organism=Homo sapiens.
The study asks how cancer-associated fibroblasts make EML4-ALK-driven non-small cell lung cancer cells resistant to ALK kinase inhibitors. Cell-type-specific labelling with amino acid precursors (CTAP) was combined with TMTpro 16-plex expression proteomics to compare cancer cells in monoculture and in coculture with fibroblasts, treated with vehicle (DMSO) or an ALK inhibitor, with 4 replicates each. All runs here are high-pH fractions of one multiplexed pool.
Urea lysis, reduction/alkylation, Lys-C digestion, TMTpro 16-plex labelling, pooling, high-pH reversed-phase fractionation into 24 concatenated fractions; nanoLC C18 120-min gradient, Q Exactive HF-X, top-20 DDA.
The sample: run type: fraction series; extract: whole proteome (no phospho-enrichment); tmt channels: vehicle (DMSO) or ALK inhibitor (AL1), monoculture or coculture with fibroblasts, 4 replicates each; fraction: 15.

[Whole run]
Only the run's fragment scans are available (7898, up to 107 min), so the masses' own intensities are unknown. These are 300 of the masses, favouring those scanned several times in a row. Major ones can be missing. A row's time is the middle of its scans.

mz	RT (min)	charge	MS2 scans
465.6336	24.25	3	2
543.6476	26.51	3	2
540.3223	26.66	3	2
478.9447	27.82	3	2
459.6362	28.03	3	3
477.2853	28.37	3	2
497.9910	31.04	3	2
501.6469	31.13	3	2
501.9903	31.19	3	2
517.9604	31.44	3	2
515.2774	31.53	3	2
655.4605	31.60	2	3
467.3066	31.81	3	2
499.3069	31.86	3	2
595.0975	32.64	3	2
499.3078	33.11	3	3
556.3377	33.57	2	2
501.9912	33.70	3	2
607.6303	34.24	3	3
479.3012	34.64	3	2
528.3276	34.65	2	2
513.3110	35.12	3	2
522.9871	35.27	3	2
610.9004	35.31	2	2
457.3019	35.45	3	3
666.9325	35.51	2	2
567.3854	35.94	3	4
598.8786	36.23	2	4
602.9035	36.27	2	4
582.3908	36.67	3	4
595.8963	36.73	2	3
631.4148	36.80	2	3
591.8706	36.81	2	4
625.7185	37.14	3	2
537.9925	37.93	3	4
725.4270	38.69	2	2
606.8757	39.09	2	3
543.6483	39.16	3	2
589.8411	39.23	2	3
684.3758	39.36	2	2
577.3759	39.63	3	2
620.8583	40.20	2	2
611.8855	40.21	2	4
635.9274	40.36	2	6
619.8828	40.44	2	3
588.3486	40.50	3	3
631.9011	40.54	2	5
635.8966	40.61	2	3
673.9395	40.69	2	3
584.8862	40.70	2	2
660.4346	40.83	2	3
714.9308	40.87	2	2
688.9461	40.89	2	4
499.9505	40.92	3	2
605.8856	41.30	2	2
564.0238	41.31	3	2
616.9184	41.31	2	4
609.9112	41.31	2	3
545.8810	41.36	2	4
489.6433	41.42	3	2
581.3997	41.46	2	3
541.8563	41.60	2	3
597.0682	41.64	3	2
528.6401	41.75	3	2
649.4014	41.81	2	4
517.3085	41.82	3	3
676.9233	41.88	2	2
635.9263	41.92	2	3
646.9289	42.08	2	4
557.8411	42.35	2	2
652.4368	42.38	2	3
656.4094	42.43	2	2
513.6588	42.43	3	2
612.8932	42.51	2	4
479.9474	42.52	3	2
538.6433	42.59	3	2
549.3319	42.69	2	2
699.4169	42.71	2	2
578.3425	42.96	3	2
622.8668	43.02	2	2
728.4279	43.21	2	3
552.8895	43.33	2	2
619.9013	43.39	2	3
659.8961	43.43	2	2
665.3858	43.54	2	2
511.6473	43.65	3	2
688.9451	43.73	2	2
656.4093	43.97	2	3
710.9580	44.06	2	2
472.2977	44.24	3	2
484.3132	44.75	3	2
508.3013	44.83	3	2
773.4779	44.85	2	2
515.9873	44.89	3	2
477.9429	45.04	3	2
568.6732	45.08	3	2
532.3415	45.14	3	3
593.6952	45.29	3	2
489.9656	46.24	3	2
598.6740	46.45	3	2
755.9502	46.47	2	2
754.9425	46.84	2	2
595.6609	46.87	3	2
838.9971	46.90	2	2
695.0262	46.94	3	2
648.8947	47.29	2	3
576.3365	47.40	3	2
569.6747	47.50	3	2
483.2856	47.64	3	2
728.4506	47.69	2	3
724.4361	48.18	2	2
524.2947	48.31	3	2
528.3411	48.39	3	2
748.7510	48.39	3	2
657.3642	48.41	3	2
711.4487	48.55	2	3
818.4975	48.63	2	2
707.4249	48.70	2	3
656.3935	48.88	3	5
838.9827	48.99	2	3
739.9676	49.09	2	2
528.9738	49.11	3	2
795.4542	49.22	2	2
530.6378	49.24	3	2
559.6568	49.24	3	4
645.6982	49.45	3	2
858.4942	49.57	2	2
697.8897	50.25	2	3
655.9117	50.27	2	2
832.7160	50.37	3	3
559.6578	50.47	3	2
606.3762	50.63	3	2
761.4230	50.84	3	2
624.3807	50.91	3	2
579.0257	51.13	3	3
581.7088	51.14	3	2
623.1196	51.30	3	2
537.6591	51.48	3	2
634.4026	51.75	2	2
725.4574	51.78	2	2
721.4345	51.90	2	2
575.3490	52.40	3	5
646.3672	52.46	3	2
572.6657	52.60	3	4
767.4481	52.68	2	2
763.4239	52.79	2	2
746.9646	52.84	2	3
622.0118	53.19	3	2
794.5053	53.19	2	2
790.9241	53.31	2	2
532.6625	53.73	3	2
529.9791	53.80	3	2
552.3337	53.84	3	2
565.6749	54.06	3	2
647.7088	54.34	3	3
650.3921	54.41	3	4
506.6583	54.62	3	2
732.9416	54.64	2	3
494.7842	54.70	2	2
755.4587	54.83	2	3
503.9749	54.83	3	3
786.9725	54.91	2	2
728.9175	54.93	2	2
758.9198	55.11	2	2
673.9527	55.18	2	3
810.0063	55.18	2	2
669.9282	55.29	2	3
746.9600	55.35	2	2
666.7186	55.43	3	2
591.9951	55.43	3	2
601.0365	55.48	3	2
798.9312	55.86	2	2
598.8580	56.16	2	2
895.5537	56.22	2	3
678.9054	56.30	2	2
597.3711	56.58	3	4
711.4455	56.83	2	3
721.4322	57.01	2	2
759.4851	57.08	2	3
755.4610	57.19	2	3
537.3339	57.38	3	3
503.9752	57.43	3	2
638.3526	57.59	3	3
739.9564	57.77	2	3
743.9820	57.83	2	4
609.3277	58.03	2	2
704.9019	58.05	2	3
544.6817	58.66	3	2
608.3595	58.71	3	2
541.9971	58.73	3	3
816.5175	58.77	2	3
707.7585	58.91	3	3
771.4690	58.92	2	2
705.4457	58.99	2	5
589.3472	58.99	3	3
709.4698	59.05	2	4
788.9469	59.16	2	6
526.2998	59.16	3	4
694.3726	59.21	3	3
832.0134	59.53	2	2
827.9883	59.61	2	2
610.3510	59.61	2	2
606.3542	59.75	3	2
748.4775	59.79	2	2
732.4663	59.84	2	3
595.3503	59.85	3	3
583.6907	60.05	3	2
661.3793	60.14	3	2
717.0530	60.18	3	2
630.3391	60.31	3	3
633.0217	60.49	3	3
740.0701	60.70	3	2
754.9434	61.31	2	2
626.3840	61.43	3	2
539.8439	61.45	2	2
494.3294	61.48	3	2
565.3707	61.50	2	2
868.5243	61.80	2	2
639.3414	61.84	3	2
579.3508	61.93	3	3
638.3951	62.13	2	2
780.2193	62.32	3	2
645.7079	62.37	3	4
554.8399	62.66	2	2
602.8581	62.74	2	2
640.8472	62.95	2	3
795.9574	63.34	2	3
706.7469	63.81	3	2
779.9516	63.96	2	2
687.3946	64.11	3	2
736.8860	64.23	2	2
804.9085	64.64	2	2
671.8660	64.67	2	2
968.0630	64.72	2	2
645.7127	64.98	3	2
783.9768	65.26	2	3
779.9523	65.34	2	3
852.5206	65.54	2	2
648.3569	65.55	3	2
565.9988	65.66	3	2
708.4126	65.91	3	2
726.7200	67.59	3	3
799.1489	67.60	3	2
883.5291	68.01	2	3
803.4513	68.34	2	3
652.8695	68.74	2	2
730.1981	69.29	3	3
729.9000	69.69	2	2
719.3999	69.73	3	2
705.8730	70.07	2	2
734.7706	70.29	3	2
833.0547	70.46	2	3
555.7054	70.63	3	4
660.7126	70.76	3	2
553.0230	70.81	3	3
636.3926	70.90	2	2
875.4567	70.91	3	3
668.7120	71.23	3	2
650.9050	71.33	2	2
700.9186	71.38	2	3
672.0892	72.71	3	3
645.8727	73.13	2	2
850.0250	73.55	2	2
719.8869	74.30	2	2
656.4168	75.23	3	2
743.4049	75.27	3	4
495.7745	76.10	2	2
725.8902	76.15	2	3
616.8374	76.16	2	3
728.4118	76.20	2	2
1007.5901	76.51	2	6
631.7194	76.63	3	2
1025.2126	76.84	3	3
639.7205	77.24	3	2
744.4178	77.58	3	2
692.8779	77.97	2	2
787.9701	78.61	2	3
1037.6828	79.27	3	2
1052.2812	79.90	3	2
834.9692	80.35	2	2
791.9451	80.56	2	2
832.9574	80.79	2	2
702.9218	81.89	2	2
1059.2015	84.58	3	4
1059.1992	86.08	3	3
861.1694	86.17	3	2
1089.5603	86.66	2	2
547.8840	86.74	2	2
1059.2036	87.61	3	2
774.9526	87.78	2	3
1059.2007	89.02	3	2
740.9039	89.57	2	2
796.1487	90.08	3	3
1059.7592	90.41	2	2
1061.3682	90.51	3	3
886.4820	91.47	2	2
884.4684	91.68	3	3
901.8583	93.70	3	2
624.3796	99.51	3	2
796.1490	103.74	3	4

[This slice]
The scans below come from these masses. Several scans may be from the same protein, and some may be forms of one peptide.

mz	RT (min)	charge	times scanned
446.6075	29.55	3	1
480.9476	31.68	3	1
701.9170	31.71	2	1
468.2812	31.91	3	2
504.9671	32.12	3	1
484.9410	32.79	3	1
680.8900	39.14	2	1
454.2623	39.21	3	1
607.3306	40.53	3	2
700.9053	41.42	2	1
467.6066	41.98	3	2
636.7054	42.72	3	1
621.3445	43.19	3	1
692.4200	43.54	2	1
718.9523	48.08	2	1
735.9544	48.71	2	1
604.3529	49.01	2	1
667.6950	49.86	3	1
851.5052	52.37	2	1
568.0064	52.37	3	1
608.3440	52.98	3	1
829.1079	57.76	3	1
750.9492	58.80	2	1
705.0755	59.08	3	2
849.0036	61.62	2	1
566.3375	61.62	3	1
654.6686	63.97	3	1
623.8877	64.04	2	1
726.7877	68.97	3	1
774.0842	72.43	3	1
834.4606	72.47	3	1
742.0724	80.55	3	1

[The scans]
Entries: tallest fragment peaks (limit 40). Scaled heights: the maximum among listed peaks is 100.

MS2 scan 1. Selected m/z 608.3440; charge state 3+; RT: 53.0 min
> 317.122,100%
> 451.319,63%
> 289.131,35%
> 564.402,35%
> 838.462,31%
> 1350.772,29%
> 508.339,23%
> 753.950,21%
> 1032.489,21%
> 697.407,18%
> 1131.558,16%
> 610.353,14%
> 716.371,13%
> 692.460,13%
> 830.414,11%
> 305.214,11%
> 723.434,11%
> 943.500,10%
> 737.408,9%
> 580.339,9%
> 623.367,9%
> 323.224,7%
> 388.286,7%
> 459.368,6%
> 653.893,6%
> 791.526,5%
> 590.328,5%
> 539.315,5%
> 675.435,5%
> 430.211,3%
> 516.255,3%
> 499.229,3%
Peak identities:
451.319	y1
289.131	a3
564.402	y2
753.950	y10^2
1032.489	b9
697.407	y9^2
1131.558	b10
692.460	y3
305.214	tag ion
653.893	y8^2
791.526	y4
675.435	y3-NH3
430.211	b4
516.255	internal-PRFD
499.229	b5-H2O
Peptide call: C(+57.02)GVISPRFDVQLK(+304.21) [secure, 99%]
Protein: Small ribosomal subunit protein uS8 (RPS15A, P62244)

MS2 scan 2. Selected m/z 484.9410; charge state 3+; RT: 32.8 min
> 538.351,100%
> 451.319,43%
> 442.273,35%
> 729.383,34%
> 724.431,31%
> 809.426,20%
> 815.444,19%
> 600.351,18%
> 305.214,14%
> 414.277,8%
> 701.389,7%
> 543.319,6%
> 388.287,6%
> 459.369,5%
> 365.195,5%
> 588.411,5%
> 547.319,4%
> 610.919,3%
Peak identities:
538.351	y2
451.319	y1
442.273	b1
729.383	b4
724.431	y3
305.214	tag ion
414.277	a1
701.389	a4
543.319	b2
365.195	b4^2
Peptide call: (+304.21)-HTGEWSK(+304.21) [secure, 99%]
Protein: Collagen alpha-1(III) chain (COL3A1, P02461)

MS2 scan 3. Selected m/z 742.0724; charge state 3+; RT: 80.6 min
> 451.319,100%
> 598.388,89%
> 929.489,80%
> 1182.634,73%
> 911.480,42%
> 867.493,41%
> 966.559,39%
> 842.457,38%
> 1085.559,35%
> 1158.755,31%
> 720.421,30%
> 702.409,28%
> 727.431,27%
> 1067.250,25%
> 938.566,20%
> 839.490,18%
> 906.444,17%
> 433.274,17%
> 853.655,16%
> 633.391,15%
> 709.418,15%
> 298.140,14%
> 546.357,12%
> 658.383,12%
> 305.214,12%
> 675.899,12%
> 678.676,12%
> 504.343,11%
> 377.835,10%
Peak identities:
451.319	y1
598.388	y2
929.489	y5
1182.634	b8
911.480	y5-H2O
867.493	b5
966.559	b6
842.457	y4
720.421	b4
702.409	b4-H2O
727.431	y3
938.566	a6
839.490	a5
433.274	b1
633.391	b3
709.418	y3-H2O
546.357	b2
305.214	tag ion
Peptide call: (+304.21)-QISSFVSEISDEFK(+304.21) [secure, 99%]
Protein: Coatomer subunit gamma-2 (COPG2, Q9UBF2)

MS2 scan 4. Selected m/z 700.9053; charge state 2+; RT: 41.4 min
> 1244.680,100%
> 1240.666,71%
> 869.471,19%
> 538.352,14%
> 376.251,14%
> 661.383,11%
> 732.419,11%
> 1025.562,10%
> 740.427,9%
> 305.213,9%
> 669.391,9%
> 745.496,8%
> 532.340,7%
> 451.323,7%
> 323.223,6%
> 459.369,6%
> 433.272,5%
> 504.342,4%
Peak identities:
869.471	y5
538.352	y2
376.251	b1
661.383	b4
732.419	b5
1025.562	y7
740.427	y4
305.213	tag ion
669.391	y3
532.340	b3
451.323	y1
433.272	b2
504.342	a3
Peptide call: (+304.21)-AGVEAMSK(+304.21) [secure, 99%]
Protein: 2,4-dienoyl-CoA reductase [(3E)-enoyl-CoA-producing], mitochondrial (DECR1, Q16698)

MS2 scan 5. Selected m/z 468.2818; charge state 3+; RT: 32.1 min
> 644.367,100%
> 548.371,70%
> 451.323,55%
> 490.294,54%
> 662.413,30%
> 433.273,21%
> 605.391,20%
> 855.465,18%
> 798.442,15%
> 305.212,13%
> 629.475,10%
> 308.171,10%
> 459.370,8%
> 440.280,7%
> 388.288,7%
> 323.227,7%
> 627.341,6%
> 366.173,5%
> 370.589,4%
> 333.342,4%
Peak identities:
644.367	b4
548.371	y2
451.323	y1
490.294	b2
662.413	y4
433.273	b1
605.391	y3
855.465	b7
798.442	b6
305.212	tag ion
627.341	b4-NH3
Peptide call: (+304.21)-QGPGPGGPK(+304.21) [secure, 99%]
Protein: Splicing factor, proline- and glutamine-rich (SFPQ, P23246)

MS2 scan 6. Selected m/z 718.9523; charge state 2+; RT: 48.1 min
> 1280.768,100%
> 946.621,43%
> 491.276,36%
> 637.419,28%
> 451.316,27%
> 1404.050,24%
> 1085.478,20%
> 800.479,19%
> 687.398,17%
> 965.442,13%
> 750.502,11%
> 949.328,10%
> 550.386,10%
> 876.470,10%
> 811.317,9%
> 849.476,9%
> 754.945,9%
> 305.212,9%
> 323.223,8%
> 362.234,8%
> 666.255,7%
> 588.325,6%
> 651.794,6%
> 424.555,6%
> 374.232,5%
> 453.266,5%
Peak identities:
946.621	y6
491.276	b2
637.419	y3
451.316	y1
800.479	b5
687.398	b4
750.502	y4
550.386	y2
305.212	tag ion
362.234	b1
588.325	b3
Peptide call: (+304.21)-GEPVISVK(+304.21) [secure, 99%]
Protein: Scaffold attachment factor B2 (SAFB2, Q14151)

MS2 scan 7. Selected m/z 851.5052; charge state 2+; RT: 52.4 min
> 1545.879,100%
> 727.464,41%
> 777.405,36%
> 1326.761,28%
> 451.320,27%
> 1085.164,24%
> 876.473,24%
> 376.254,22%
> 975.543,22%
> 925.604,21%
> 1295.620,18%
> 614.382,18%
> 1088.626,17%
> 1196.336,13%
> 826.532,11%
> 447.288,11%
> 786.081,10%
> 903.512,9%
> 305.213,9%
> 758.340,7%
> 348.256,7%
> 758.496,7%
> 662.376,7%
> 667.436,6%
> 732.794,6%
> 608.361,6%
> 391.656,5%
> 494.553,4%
Peak identities:
727.464	y3
777.405	b6
1326.761	y10
451.320	y1
876.473	b7
376.254	b1
975.543	b8
925.604	y5
614.382	y2
1088.626	b9
826.532	y4
447.288	b2
305.213	tag ion
348.256	a1
662.376	b5
Peptide call: (+304.21)-AAGASDVVLYK(+304.21) [secure, 99%]
Protein: Phenylalanine--tRNA ligase beta subunit (FARSB, Q9NSD9)

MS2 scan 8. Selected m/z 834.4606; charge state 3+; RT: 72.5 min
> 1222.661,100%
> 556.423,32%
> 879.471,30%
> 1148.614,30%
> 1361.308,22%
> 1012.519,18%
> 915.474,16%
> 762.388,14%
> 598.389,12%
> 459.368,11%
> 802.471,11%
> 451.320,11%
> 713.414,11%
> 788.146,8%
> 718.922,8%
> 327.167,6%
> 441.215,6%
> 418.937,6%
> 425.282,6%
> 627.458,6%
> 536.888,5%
Peak identities:
1222.661	y8
879.471	b6
1148.614	b9-H2O
1012.519	y6
915.474	y5
762.388	b5-H2O
598.389	y2
451.320	y1
713.414	y3
Peptide call: (+304.21)-TGESTVLSSIPLPSDDFK(+304.21) [probable, 90%]
Protein: Palmdelphin (PALMD, Q9NP74)

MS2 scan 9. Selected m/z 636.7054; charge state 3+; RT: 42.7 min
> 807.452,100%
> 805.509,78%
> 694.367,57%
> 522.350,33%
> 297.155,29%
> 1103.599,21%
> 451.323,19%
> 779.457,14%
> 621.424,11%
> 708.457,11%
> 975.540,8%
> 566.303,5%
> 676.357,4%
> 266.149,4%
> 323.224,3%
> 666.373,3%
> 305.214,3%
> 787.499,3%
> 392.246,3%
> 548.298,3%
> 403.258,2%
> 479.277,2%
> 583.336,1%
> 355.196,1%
Peak identities:
807.452	b5
805.509	y5
694.367	b4
297.155	internal-PAQ
1103.599	b8
451.323	y1
779.457	a5
621.424	y3
708.457	y4
975.540	b7
676.357	b4-H2O
666.373	a4
305.214	tag ion
787.499	y5-H2O
392.246	b1
548.298	b3-H2O
403.258	y5^2
479.277	b2
355.196	internal-PSVA
Peptide call: (+304.21)-SSSQIPAQPSVAK(+304.21) [secure, 99%]
Protein: Protein PRRC2C (PRRC2C, Q9Y520)

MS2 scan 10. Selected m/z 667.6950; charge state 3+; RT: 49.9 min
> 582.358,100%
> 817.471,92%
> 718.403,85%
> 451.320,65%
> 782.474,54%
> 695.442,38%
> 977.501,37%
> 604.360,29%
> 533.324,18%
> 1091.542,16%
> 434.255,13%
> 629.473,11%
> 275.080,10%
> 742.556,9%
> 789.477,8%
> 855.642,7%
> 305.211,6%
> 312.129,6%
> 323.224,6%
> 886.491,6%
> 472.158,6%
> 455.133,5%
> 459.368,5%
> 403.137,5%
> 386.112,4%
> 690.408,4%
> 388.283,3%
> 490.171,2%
Peak identities:
582.358	y2
817.471	b5
718.403	b4
451.320	y1
782.474	y4
695.442	y3
977.501	b6
604.360	b3
533.324	b2
1091.542	b7
434.255	b1
275.080	internal-C(+57.02)N
789.477	a5
305.211	tag ion
403.137	internal-C(+57.02)NQ
690.408	a4
490.171	internal-C(+57.02)NQS
Peptide call: (+304.21)-EVANVC(+57.02)NQSLMK(+304.21) [secure, 99%]
Protein: Protein VAC14 homolog (VAC14, Q08AM6)

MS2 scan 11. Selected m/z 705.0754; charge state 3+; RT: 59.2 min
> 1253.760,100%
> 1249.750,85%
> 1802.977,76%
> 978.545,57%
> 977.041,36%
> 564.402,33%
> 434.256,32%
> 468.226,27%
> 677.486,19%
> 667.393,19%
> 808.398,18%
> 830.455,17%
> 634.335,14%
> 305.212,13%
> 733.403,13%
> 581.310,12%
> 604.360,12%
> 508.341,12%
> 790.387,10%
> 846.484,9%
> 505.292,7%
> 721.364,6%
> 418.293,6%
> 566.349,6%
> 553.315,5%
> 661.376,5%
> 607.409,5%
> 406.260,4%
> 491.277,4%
Peak identities:
564.402	y2
434.256	b1
677.486	y3
808.398	b5
634.335	b3
305.212	tag ion
790.387	b5-H2O
505.292	b2
721.364	b4
406.260	a1
Peptide call: (+304.21)-EAESSPFVERLLK(+304.21) [probable, 95%]
Protein: Endoplasmin (HSP90B1, P14625)

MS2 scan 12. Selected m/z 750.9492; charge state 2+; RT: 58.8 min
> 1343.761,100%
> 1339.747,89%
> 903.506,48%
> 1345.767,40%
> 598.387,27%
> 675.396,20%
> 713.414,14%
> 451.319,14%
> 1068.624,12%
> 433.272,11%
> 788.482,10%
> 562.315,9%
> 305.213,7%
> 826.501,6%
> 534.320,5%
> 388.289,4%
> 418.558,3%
Peak identities:
903.506	b5
598.387	y2
675.396	b3
713.414	y3
451.319	y1
1068.624	y6
433.272	b1
788.482	b4
562.315	b2
305.213	tag ion
826.501	y4
534.320	a2
Peptide call: (+304.21)-QELIDFK(+304.21) [uncertain, 50%]; else (+304.21)-QELLDFK(+304.21) [uncertain, 50%]
Mass alone cannot separate the I and L versions.
Protein: Cullin-4B (CUL4B, Q13620) (or a close relative)

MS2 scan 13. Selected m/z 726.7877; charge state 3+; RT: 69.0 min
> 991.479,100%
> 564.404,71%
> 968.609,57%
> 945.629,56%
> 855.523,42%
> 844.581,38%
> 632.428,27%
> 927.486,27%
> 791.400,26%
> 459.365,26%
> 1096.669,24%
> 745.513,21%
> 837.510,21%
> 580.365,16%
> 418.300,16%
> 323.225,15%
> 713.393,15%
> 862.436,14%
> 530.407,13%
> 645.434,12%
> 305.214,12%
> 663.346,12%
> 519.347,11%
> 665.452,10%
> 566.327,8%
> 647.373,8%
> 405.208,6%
Peak identities:
564.404	y2
968.609	y5
945.629	b6
855.523	y4
844.581	b5
632.428	b3
1096.669	y6
745.513	b4
837.510	y4-H2O
418.300	b1
305.214	tag ion
519.347	b2
Peptide call: (+304.21)-ITILVTHQLQYLK(+304.21) [secure, 99%]
Protein: ATP-binding cassette sub-family C member 4 (ABCC4, O15439)

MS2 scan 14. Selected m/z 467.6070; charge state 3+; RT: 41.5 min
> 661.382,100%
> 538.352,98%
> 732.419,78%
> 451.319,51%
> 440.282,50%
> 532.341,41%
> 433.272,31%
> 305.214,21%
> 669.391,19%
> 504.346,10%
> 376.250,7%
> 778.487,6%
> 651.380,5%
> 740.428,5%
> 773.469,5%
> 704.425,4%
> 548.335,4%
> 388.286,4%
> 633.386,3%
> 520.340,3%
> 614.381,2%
Same neutral mass as scan 4, in a different charge state and at about the same time. The peaks in common include that scan's b2, b3, b4, b5, y1, y2, y3 and y4.
Peak identities:
661.382	b4
538.352	y2
732.419	b5
451.319	y1
532.341	b3
433.272	b2
305.214	tag ion
669.391	y3
504.346	a3
376.250	b1
651.380	y3-H2O
740.428	y4
704.425	a5
633.386	a4
520.340	y2-H2O
Peptide call: (+304.21)-AGVEAMSK(+304.21) [secure, 99%]
Protein: 2,4-dienoyl-CoA reductase [(3E)-enoyl-CoA-producing], mitochondrial (DECR1, Q16698)

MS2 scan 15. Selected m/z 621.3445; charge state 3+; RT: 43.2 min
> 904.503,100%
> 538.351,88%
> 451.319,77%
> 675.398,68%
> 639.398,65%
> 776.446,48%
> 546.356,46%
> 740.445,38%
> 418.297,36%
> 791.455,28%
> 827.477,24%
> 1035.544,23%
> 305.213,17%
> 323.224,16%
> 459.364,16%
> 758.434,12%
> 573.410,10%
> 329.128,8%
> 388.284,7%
Peak identities:
904.503	b5
538.351	y2
451.319	y1
675.398	b3
639.398	y3
776.446	b4
546.356	b2
740.445	y4
418.297	b1
827.477	y5
1035.544	b6
305.213	tag ion
758.434	b4-H2O
Peptide call: (+304.21)-LQETQMSTTSK(+304.21) [secure, 99%]
Protein: Homeobox protein cut-like 1 (CUX1, P39880)

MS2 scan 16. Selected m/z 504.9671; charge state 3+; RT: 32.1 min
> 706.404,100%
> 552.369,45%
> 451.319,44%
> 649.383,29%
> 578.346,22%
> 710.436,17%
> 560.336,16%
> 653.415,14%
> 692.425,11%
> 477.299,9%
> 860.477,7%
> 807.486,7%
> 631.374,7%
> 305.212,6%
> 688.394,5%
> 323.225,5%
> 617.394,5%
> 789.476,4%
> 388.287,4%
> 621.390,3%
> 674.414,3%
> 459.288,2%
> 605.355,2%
Peak identities:
706.404	b5
552.369	y2
451.319	y1
649.383	b4
578.346	b3
710.436	y4
560.336	b3-H2O
653.415	y3
692.425	y4-H2O
477.299	b2
860.477	b7
807.486	y5
631.374	b4-H2O
305.212	tag ion
688.394	b5-H2O
789.476	y5-H2O
621.390	a4
459.288	b2-H2O
Peptide call: (+304.21)-TATAGPGTTK(+304.21) [secure, 99%]
Protein: Microtubule-associated protein 1B (MAP1B, P46821)

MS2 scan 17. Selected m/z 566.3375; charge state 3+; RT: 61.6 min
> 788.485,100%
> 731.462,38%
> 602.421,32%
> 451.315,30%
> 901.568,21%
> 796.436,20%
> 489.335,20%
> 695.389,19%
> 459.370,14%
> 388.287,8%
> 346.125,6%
Peak identities:
788.485	b5
731.462	b4
602.421	b3
451.315	y1
901.568	b6
796.436	y4
489.335	b2
695.389	y3
346.125	internal-TED
Peptide call: (+304.21)-LALEGLTEDK(+304.21) [secure, 99%]
Protein: Golgin subfamily B member 1 (GOLGB1, Q14789)

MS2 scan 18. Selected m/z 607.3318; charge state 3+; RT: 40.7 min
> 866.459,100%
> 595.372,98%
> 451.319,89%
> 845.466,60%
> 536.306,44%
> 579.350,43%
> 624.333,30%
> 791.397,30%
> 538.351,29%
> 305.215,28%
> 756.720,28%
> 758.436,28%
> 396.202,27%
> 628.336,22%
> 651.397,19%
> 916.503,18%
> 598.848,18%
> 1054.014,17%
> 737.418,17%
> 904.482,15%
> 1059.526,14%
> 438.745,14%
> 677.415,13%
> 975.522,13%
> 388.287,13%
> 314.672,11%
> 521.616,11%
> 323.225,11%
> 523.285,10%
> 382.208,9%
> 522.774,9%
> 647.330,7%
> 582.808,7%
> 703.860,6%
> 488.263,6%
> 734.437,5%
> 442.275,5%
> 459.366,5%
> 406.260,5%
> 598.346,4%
Peak identities:
595.372	y3
451.319	y1
845.466	y5
791.397	b4
538.351	y2
305.215	tag ion
758.436	y4
396.202	b4^2
628.336	b3
916.503	y6
904.482	b5
975.522	b6
314.672	b3^2
522.774	b7-H2O^2
488.263	b6^2
442.275	b1
Peptide call: (+304.21)-HADYIASYGSK(+304.21) [secure, 99%]
Protein: Geranylgeranyl transferase type-2 subunit beta (RABGGTB, P53611)

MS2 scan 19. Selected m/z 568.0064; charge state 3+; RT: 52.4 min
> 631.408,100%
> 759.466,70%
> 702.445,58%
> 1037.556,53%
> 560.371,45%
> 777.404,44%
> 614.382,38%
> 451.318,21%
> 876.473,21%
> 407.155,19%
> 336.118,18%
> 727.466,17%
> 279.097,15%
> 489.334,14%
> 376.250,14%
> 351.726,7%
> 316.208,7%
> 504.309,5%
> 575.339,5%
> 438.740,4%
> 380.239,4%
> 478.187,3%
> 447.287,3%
The same neutral mass as scan 7, in a different charge state and at about the same time. Shared peaks include that scan's b1, b2, b6, b7, y1, y2 and y3.
Peak identities:
777.404	b6
614.382	y2
451.318	y1
876.473	b7
727.466	y3
376.250	b1
504.309	b3
447.287	b2
Peptide call: (+304.21)-AAGASDVVLYK(+304.21) [secure, 99%]
Protein: Phenylalanine--tRNA ligase beta subunit (FARSB, Q9NSD9)

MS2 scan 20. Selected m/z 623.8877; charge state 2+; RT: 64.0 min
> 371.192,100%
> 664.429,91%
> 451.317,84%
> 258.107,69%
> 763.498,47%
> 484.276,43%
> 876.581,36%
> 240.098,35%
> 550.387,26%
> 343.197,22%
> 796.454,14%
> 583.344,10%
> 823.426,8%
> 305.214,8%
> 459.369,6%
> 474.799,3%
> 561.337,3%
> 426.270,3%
Peak identities:
371.192	b4
664.429	y3
451.317	y1
258.107	b3
763.498	y4
484.276	b5
876.581	y5
240.098	b3-H2O
550.387	y2
343.197	a4
796.454	b8
583.344	b6
305.214	tag ion
426.270	internal-LVNV
Peptide call: (+42.01)-ASGILVNVK(+304.21) [secure, 99%]
Protein: Tripartite motif-containing protein 5 (TRIM5, Q9C035)

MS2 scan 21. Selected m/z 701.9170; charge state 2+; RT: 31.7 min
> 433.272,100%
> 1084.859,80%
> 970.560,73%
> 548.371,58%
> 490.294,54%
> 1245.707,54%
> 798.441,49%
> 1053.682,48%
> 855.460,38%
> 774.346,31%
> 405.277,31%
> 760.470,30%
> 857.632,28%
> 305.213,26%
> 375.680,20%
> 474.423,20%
Same neutral mass as scan 5, in a different charge state and at about the same time. Shared peaks include that scan's b1, b2, b6, b7 and y2.
Peak identities:
433.272	b1
970.560	y8
548.371	y2
490.294	b2
798.441	b6
855.460	b7
405.277	a1
305.213	tag ion
Peptide call: (+304.21)-QGPGPGGPK(+304.21) [probable, 95%]
Protein: Splicing factor, proline- and glutamine-rich (SFPQ, P23246)

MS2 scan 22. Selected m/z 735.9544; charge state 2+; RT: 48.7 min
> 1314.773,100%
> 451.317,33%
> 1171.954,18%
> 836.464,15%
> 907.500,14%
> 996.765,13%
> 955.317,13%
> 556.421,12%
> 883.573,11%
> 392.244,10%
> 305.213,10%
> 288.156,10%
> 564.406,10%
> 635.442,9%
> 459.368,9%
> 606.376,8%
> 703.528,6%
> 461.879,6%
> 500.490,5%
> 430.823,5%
Peak identities:
451.317	y1
836.464	b5
907.500	b6
392.244	b1
305.213	tag ion
564.406	y2
635.442	y3
606.376	b3
Peptide call: (+304.21)-STIETALK(+304.21) [secure, 98%]
Protein: Translational activator of cytochrome c oxidase 1 (TACO1, Q9BSH4)

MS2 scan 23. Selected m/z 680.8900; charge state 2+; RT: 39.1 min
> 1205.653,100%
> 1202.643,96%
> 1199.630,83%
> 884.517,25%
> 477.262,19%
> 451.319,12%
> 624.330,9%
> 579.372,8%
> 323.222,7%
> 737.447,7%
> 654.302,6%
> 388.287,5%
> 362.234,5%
Peak identities:
884.517	y5
477.262	b2
451.319	y1
624.330	b3
579.372	y2
737.447	y4
362.234	b1
Peptide call: (+304.21)-GDFGTQK(+304.21) [secure, 99%]
Protein: Importin subunit alpha-4 (KPNA3, O00505) (or a close relative)

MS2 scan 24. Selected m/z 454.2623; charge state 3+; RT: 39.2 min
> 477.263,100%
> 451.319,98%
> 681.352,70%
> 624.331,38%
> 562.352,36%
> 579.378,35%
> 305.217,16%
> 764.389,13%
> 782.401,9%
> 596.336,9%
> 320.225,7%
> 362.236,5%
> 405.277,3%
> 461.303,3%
Same neutral mass as scan 23, in a different charge state and at about the same time. Recurring here: that scan's b1, b2, b3, y1 and y2.
Peak identities:
477.263	b2
451.319	y1
681.352	b4
624.331	b3
562.352	y2-NH3
579.378	y2
305.217	tag ion
764.389	b5-H2O
782.401	b5
596.336	a3
362.236	b1
Peptide call: (+304.21)-GDFGTQK(+304.21) [secure, 99%]
Protein: Importin subunit alpha-4 (KPNA3, O00505) (or a close relative)

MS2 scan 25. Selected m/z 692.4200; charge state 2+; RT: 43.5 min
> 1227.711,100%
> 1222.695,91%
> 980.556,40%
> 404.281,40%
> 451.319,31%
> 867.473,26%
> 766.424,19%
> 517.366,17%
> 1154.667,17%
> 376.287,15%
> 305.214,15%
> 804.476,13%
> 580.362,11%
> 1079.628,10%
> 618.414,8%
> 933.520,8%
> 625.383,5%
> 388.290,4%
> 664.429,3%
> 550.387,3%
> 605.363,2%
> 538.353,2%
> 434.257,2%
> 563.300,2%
Peak identities:
980.556	y6
404.281	b1
451.319	y1
867.473	y5
766.424	y4
517.366	b2
376.287	a1
305.214	tag ion
804.476	b5
580.362	y2
618.414	b3
933.520	b6
Peptide call: (+304.21)-VLTGEEK(+304.21) [secure, 99%]
Protein: Protein IWS1 homolog (IWS1, Q96ST2)

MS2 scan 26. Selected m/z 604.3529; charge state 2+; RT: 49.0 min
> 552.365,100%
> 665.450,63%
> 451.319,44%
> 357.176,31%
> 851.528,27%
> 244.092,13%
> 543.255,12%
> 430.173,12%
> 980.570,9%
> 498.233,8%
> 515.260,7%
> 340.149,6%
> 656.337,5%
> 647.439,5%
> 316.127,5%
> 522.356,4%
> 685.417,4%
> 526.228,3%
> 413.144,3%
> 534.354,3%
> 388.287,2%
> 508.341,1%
Peak identities:
552.365	y2
665.450	y3
451.319	y1
357.176	b3
851.528	y4
244.092	internal-NE
543.255	b4
430.173	internal-NEW
980.570	y5
515.260	a4
340.149	b3-NH3
656.337	b5
647.439	y3-H2O
316.127	internal-EW
526.228	b4-NH3
534.354	y2-H2O
Peptide call: INEWLTK(+304.21) [secure, 99%]
Protein: Caldesmon (CALD1, Q05682)

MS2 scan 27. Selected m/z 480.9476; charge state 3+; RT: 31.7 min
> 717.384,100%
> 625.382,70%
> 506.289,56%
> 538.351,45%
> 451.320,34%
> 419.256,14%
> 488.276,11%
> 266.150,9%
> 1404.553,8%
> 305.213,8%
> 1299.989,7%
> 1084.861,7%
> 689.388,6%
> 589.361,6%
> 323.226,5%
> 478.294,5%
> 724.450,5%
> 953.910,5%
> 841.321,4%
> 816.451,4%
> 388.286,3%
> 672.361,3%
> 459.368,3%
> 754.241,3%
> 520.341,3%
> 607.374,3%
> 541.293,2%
Peak identities:
717.384	b4
625.382	y3
506.289	b2
538.351	y2
451.320	y1
419.256	b1
488.276	b2-H2O
305.213	tag ion
689.388	a4
478.294	a2
724.450	y4
816.451	b5
520.341	y2-H2O
607.374	y3-H2O
Peptide call: (+304.21)-NSPNVSSK(+304.21) [secure, 99%]
Protein: MTOR-associated protein MEAK7 (MEAK7, Q6P9B6)

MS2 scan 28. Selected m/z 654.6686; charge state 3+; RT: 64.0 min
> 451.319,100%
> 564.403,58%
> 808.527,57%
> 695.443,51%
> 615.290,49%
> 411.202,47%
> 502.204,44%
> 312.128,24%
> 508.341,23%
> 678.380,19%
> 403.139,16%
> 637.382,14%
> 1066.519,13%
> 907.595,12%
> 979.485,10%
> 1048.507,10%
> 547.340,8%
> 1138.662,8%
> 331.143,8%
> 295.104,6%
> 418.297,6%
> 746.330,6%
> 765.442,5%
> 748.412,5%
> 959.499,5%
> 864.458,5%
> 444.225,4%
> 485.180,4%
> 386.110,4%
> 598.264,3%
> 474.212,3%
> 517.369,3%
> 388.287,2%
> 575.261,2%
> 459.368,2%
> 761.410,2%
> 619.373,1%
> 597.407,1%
Peak identities:
451.319	y1
508.341	y2
678.380	b3
637.382	y3
1066.519	b6
979.485	b5
1048.507	b6-H2O
547.340	b2
418.297	b1
765.442	y4
748.412	y4-NH3
864.458	b4
619.373	y3-H2O
Peptide call: (+304.21)-IEMWDSMQEGK(+304.21) [secure, 99%]
Protein: Selenoprotein S (SELENOS, Q9BQE4)

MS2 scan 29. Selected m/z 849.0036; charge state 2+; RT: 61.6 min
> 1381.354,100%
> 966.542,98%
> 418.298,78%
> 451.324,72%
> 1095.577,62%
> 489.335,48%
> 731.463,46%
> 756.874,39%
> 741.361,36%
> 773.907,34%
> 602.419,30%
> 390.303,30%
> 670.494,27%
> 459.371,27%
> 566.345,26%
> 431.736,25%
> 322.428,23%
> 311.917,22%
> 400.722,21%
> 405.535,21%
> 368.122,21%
Same neutral mass as scan 17, at another charge and at about the same time. Shared peaks include scan 17's b2, b3, b4 and y1.
Peak identities:
966.542	y6
418.298	b1
451.324	y1
1095.577	y7
489.335	b2
731.463	b4
602.419	b3
390.303	a1
566.345	y2
Peptide call: (+304.21)-LALEGLTEDK(+304.21) [secure, 99%]
Protein: Golgin subfamily B member 1 (GOLGB1, Q14789)

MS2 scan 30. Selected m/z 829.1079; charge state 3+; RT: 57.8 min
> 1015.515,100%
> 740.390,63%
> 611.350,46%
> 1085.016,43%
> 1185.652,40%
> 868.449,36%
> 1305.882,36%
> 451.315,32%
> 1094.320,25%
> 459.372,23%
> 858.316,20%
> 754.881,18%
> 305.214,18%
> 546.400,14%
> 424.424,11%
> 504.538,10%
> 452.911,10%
Peak identities:
1015.515	y5
740.390	y3
611.350	y2
1185.652	b8
868.449	y4
451.315	y1
305.214	tag ion
546.400	a2
Peptide call: (+304.21)-LRAEGPQEWVFQEC(+57.02)K(+304.21) [probable, 90%]
Protein: Insulin-degrading enzyme (IDE, P14735)

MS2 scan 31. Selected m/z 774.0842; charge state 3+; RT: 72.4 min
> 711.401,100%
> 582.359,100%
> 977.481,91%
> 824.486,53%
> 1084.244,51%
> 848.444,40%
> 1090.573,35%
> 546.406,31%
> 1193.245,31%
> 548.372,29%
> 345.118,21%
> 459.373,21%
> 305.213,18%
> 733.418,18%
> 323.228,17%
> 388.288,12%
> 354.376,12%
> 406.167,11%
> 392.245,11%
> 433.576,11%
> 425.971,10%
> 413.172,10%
Peak identities:
711.401	y3
582.359	y2
977.481	b7
824.486	y4
848.444	b6
1090.573	b8
305.213	tag ion
733.418	b5
392.245	b1
Peptide call: (+304.21)-SLGGNDELSATFLEMK(+304.21) [secure, 99%]
Protein: E3 SUMO-protein ligase RanBP2 (RANBP2, P49792) (or a close relative)

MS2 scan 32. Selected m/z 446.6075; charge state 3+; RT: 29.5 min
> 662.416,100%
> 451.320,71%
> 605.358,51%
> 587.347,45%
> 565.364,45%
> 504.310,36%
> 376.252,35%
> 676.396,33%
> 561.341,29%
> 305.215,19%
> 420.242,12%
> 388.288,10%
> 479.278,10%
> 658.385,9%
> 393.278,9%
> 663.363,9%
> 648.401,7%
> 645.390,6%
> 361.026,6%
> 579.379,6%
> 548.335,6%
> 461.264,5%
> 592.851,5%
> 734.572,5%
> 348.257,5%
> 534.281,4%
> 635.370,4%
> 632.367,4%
Peak identities:
662.416	y3
451.320	y1
605.358	b3
587.347	b3-H2O
565.364	y2
504.310	b2
376.252	b1
676.396	b4
305.215	tag ion
658.385	b4-H2O
648.401	a4
645.390	y3-NH3
548.335	y2-NH3
348.257	a1
Peptide call: (+304.21)-AQTAPNK(+304.21) [secure, 99%]
Protein: Alanine--tRNA ligase, cytoplasmic (AARS1, P49588)

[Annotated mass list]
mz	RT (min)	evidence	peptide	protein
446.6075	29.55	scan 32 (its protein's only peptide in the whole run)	(+304.21)-AQTAPNK(+304.21)	AARS1 (rests on one peptide)
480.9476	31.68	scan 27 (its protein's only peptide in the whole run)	(+304.21)-NSPNVSSK(+304.21)	MEAK7 (rests on one peptide)
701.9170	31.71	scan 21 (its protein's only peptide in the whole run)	(+304.21)-QGPGPGGPK(+304.21)	SFPQ (rests on one peptide)
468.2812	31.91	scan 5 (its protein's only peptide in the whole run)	(+304.21)-QGPGPGGPK(+304.21)	SFPQ (rests on one peptide)
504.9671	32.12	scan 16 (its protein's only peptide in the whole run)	(+304.21)-TATAGPGTTK(+304.21)	MAP1B (rests on one peptide)
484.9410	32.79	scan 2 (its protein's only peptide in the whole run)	(+304.21)-HTGEWSK(+304.21)	COL3A1 (rests on one peptide)
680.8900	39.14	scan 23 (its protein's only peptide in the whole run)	(+304.21)-GDFGTQK(+304.21)	KPNA3 (or a close relative) (rests on one peptide)
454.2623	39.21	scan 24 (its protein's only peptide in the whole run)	(+304.21)-GDFGTQK(+304.21)	KPNA3 (or a close relative) (rests on one peptide)
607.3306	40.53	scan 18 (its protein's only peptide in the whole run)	(+304.21)-HADYIASYGSK(+304.21)	RABGGTB (rests on one peptide)
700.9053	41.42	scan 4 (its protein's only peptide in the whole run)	(+304.21)-AGVEAMSK(+304.21)	DECR1 (rests on one peptide)
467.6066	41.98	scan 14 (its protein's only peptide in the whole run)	(+304.21)-AGVEAMSK(+304.21)	DECR1 (rests on one peptide)
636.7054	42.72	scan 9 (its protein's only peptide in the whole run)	(+304.21)-SSSQIPAQPSVAK(+304.21)	PRRC2C (rests on one peptide)
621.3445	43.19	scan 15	(+304.21)-LQETQMSTTSK(+304.21)	CUX1
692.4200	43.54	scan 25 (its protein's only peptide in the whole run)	(+304.21)-VLTGEEK(+304.21)	IWS1 (rests on one peptide)
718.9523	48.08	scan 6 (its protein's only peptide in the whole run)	(+304.21)-GEPVISVK(+304.21)	SAFB2 (rests on one peptide)
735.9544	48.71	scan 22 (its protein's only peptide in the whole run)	(+304.21)-STIETALK(+304.21)	TACO1 (rests on one peptide)
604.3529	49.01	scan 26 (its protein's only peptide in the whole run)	INEWLTK(+304.21)	CALD1 (rests on one peptide)
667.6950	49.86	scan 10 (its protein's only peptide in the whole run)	(+304.21)-EVANVC(+57.02)NQSLMK(+304.21)	VAC14 (rests on one peptide)
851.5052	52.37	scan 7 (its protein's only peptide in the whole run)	(+304.21)-AAGASDVVLYK(+304.21)	FARSB (rests on one peptide)
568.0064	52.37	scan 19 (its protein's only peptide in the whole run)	(+304.21)-AAGASDVVLYK(+304.21)	FARSB (rests on one peptide)
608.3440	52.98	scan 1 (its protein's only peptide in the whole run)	C(+57.02)GVISPRFDVQLK(+304.21)	RPS15A (rests on one peptide)
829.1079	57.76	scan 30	(+304.21)-LRAEGPQEWVFQEC(+57.02)K(+304.21)	IDE
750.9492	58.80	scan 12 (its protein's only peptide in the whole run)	(+304.21)-QELIDFK(+304.21) (I or L uncertain)	CUL4B (or a close relative) (rests on one peptide)
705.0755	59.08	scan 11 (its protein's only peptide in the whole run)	(+304.21)-EAESSPFVERLLK(+304.21)	HSP90B1 (rests on one peptide)
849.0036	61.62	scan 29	(+304.21)-LALEGLTEDK(+304.21)	GOLGB1
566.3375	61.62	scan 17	(+304.21)-LALEGLTEDK(+304.21)	GOLGB1
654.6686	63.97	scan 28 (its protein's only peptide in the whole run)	(+304.21)-IEMWDSMQEGK(+304.21)	SELENOS (rests on one peptide)
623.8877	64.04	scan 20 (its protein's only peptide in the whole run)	(+42.01)-ASGILVNVK(+304.21)	TRIM5 (rests on one peptide)
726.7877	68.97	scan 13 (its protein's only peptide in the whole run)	(+304.21)-ITILVTHQLQYLK(+304.21)	ABCC4 (rests on one peptide)
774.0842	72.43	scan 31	(+304.21)-SLGGNDELSATFLEMK(+304.21)	RANBP2 (or a close relative)
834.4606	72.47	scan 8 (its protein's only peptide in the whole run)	(+304.21)-TGESTVLSSIPLPSDDFK(+304.21)	PALMD (rests on one peptide)
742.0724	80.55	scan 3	(+304.21)-QISSFVSEISDEFK(+304.21)	COPG2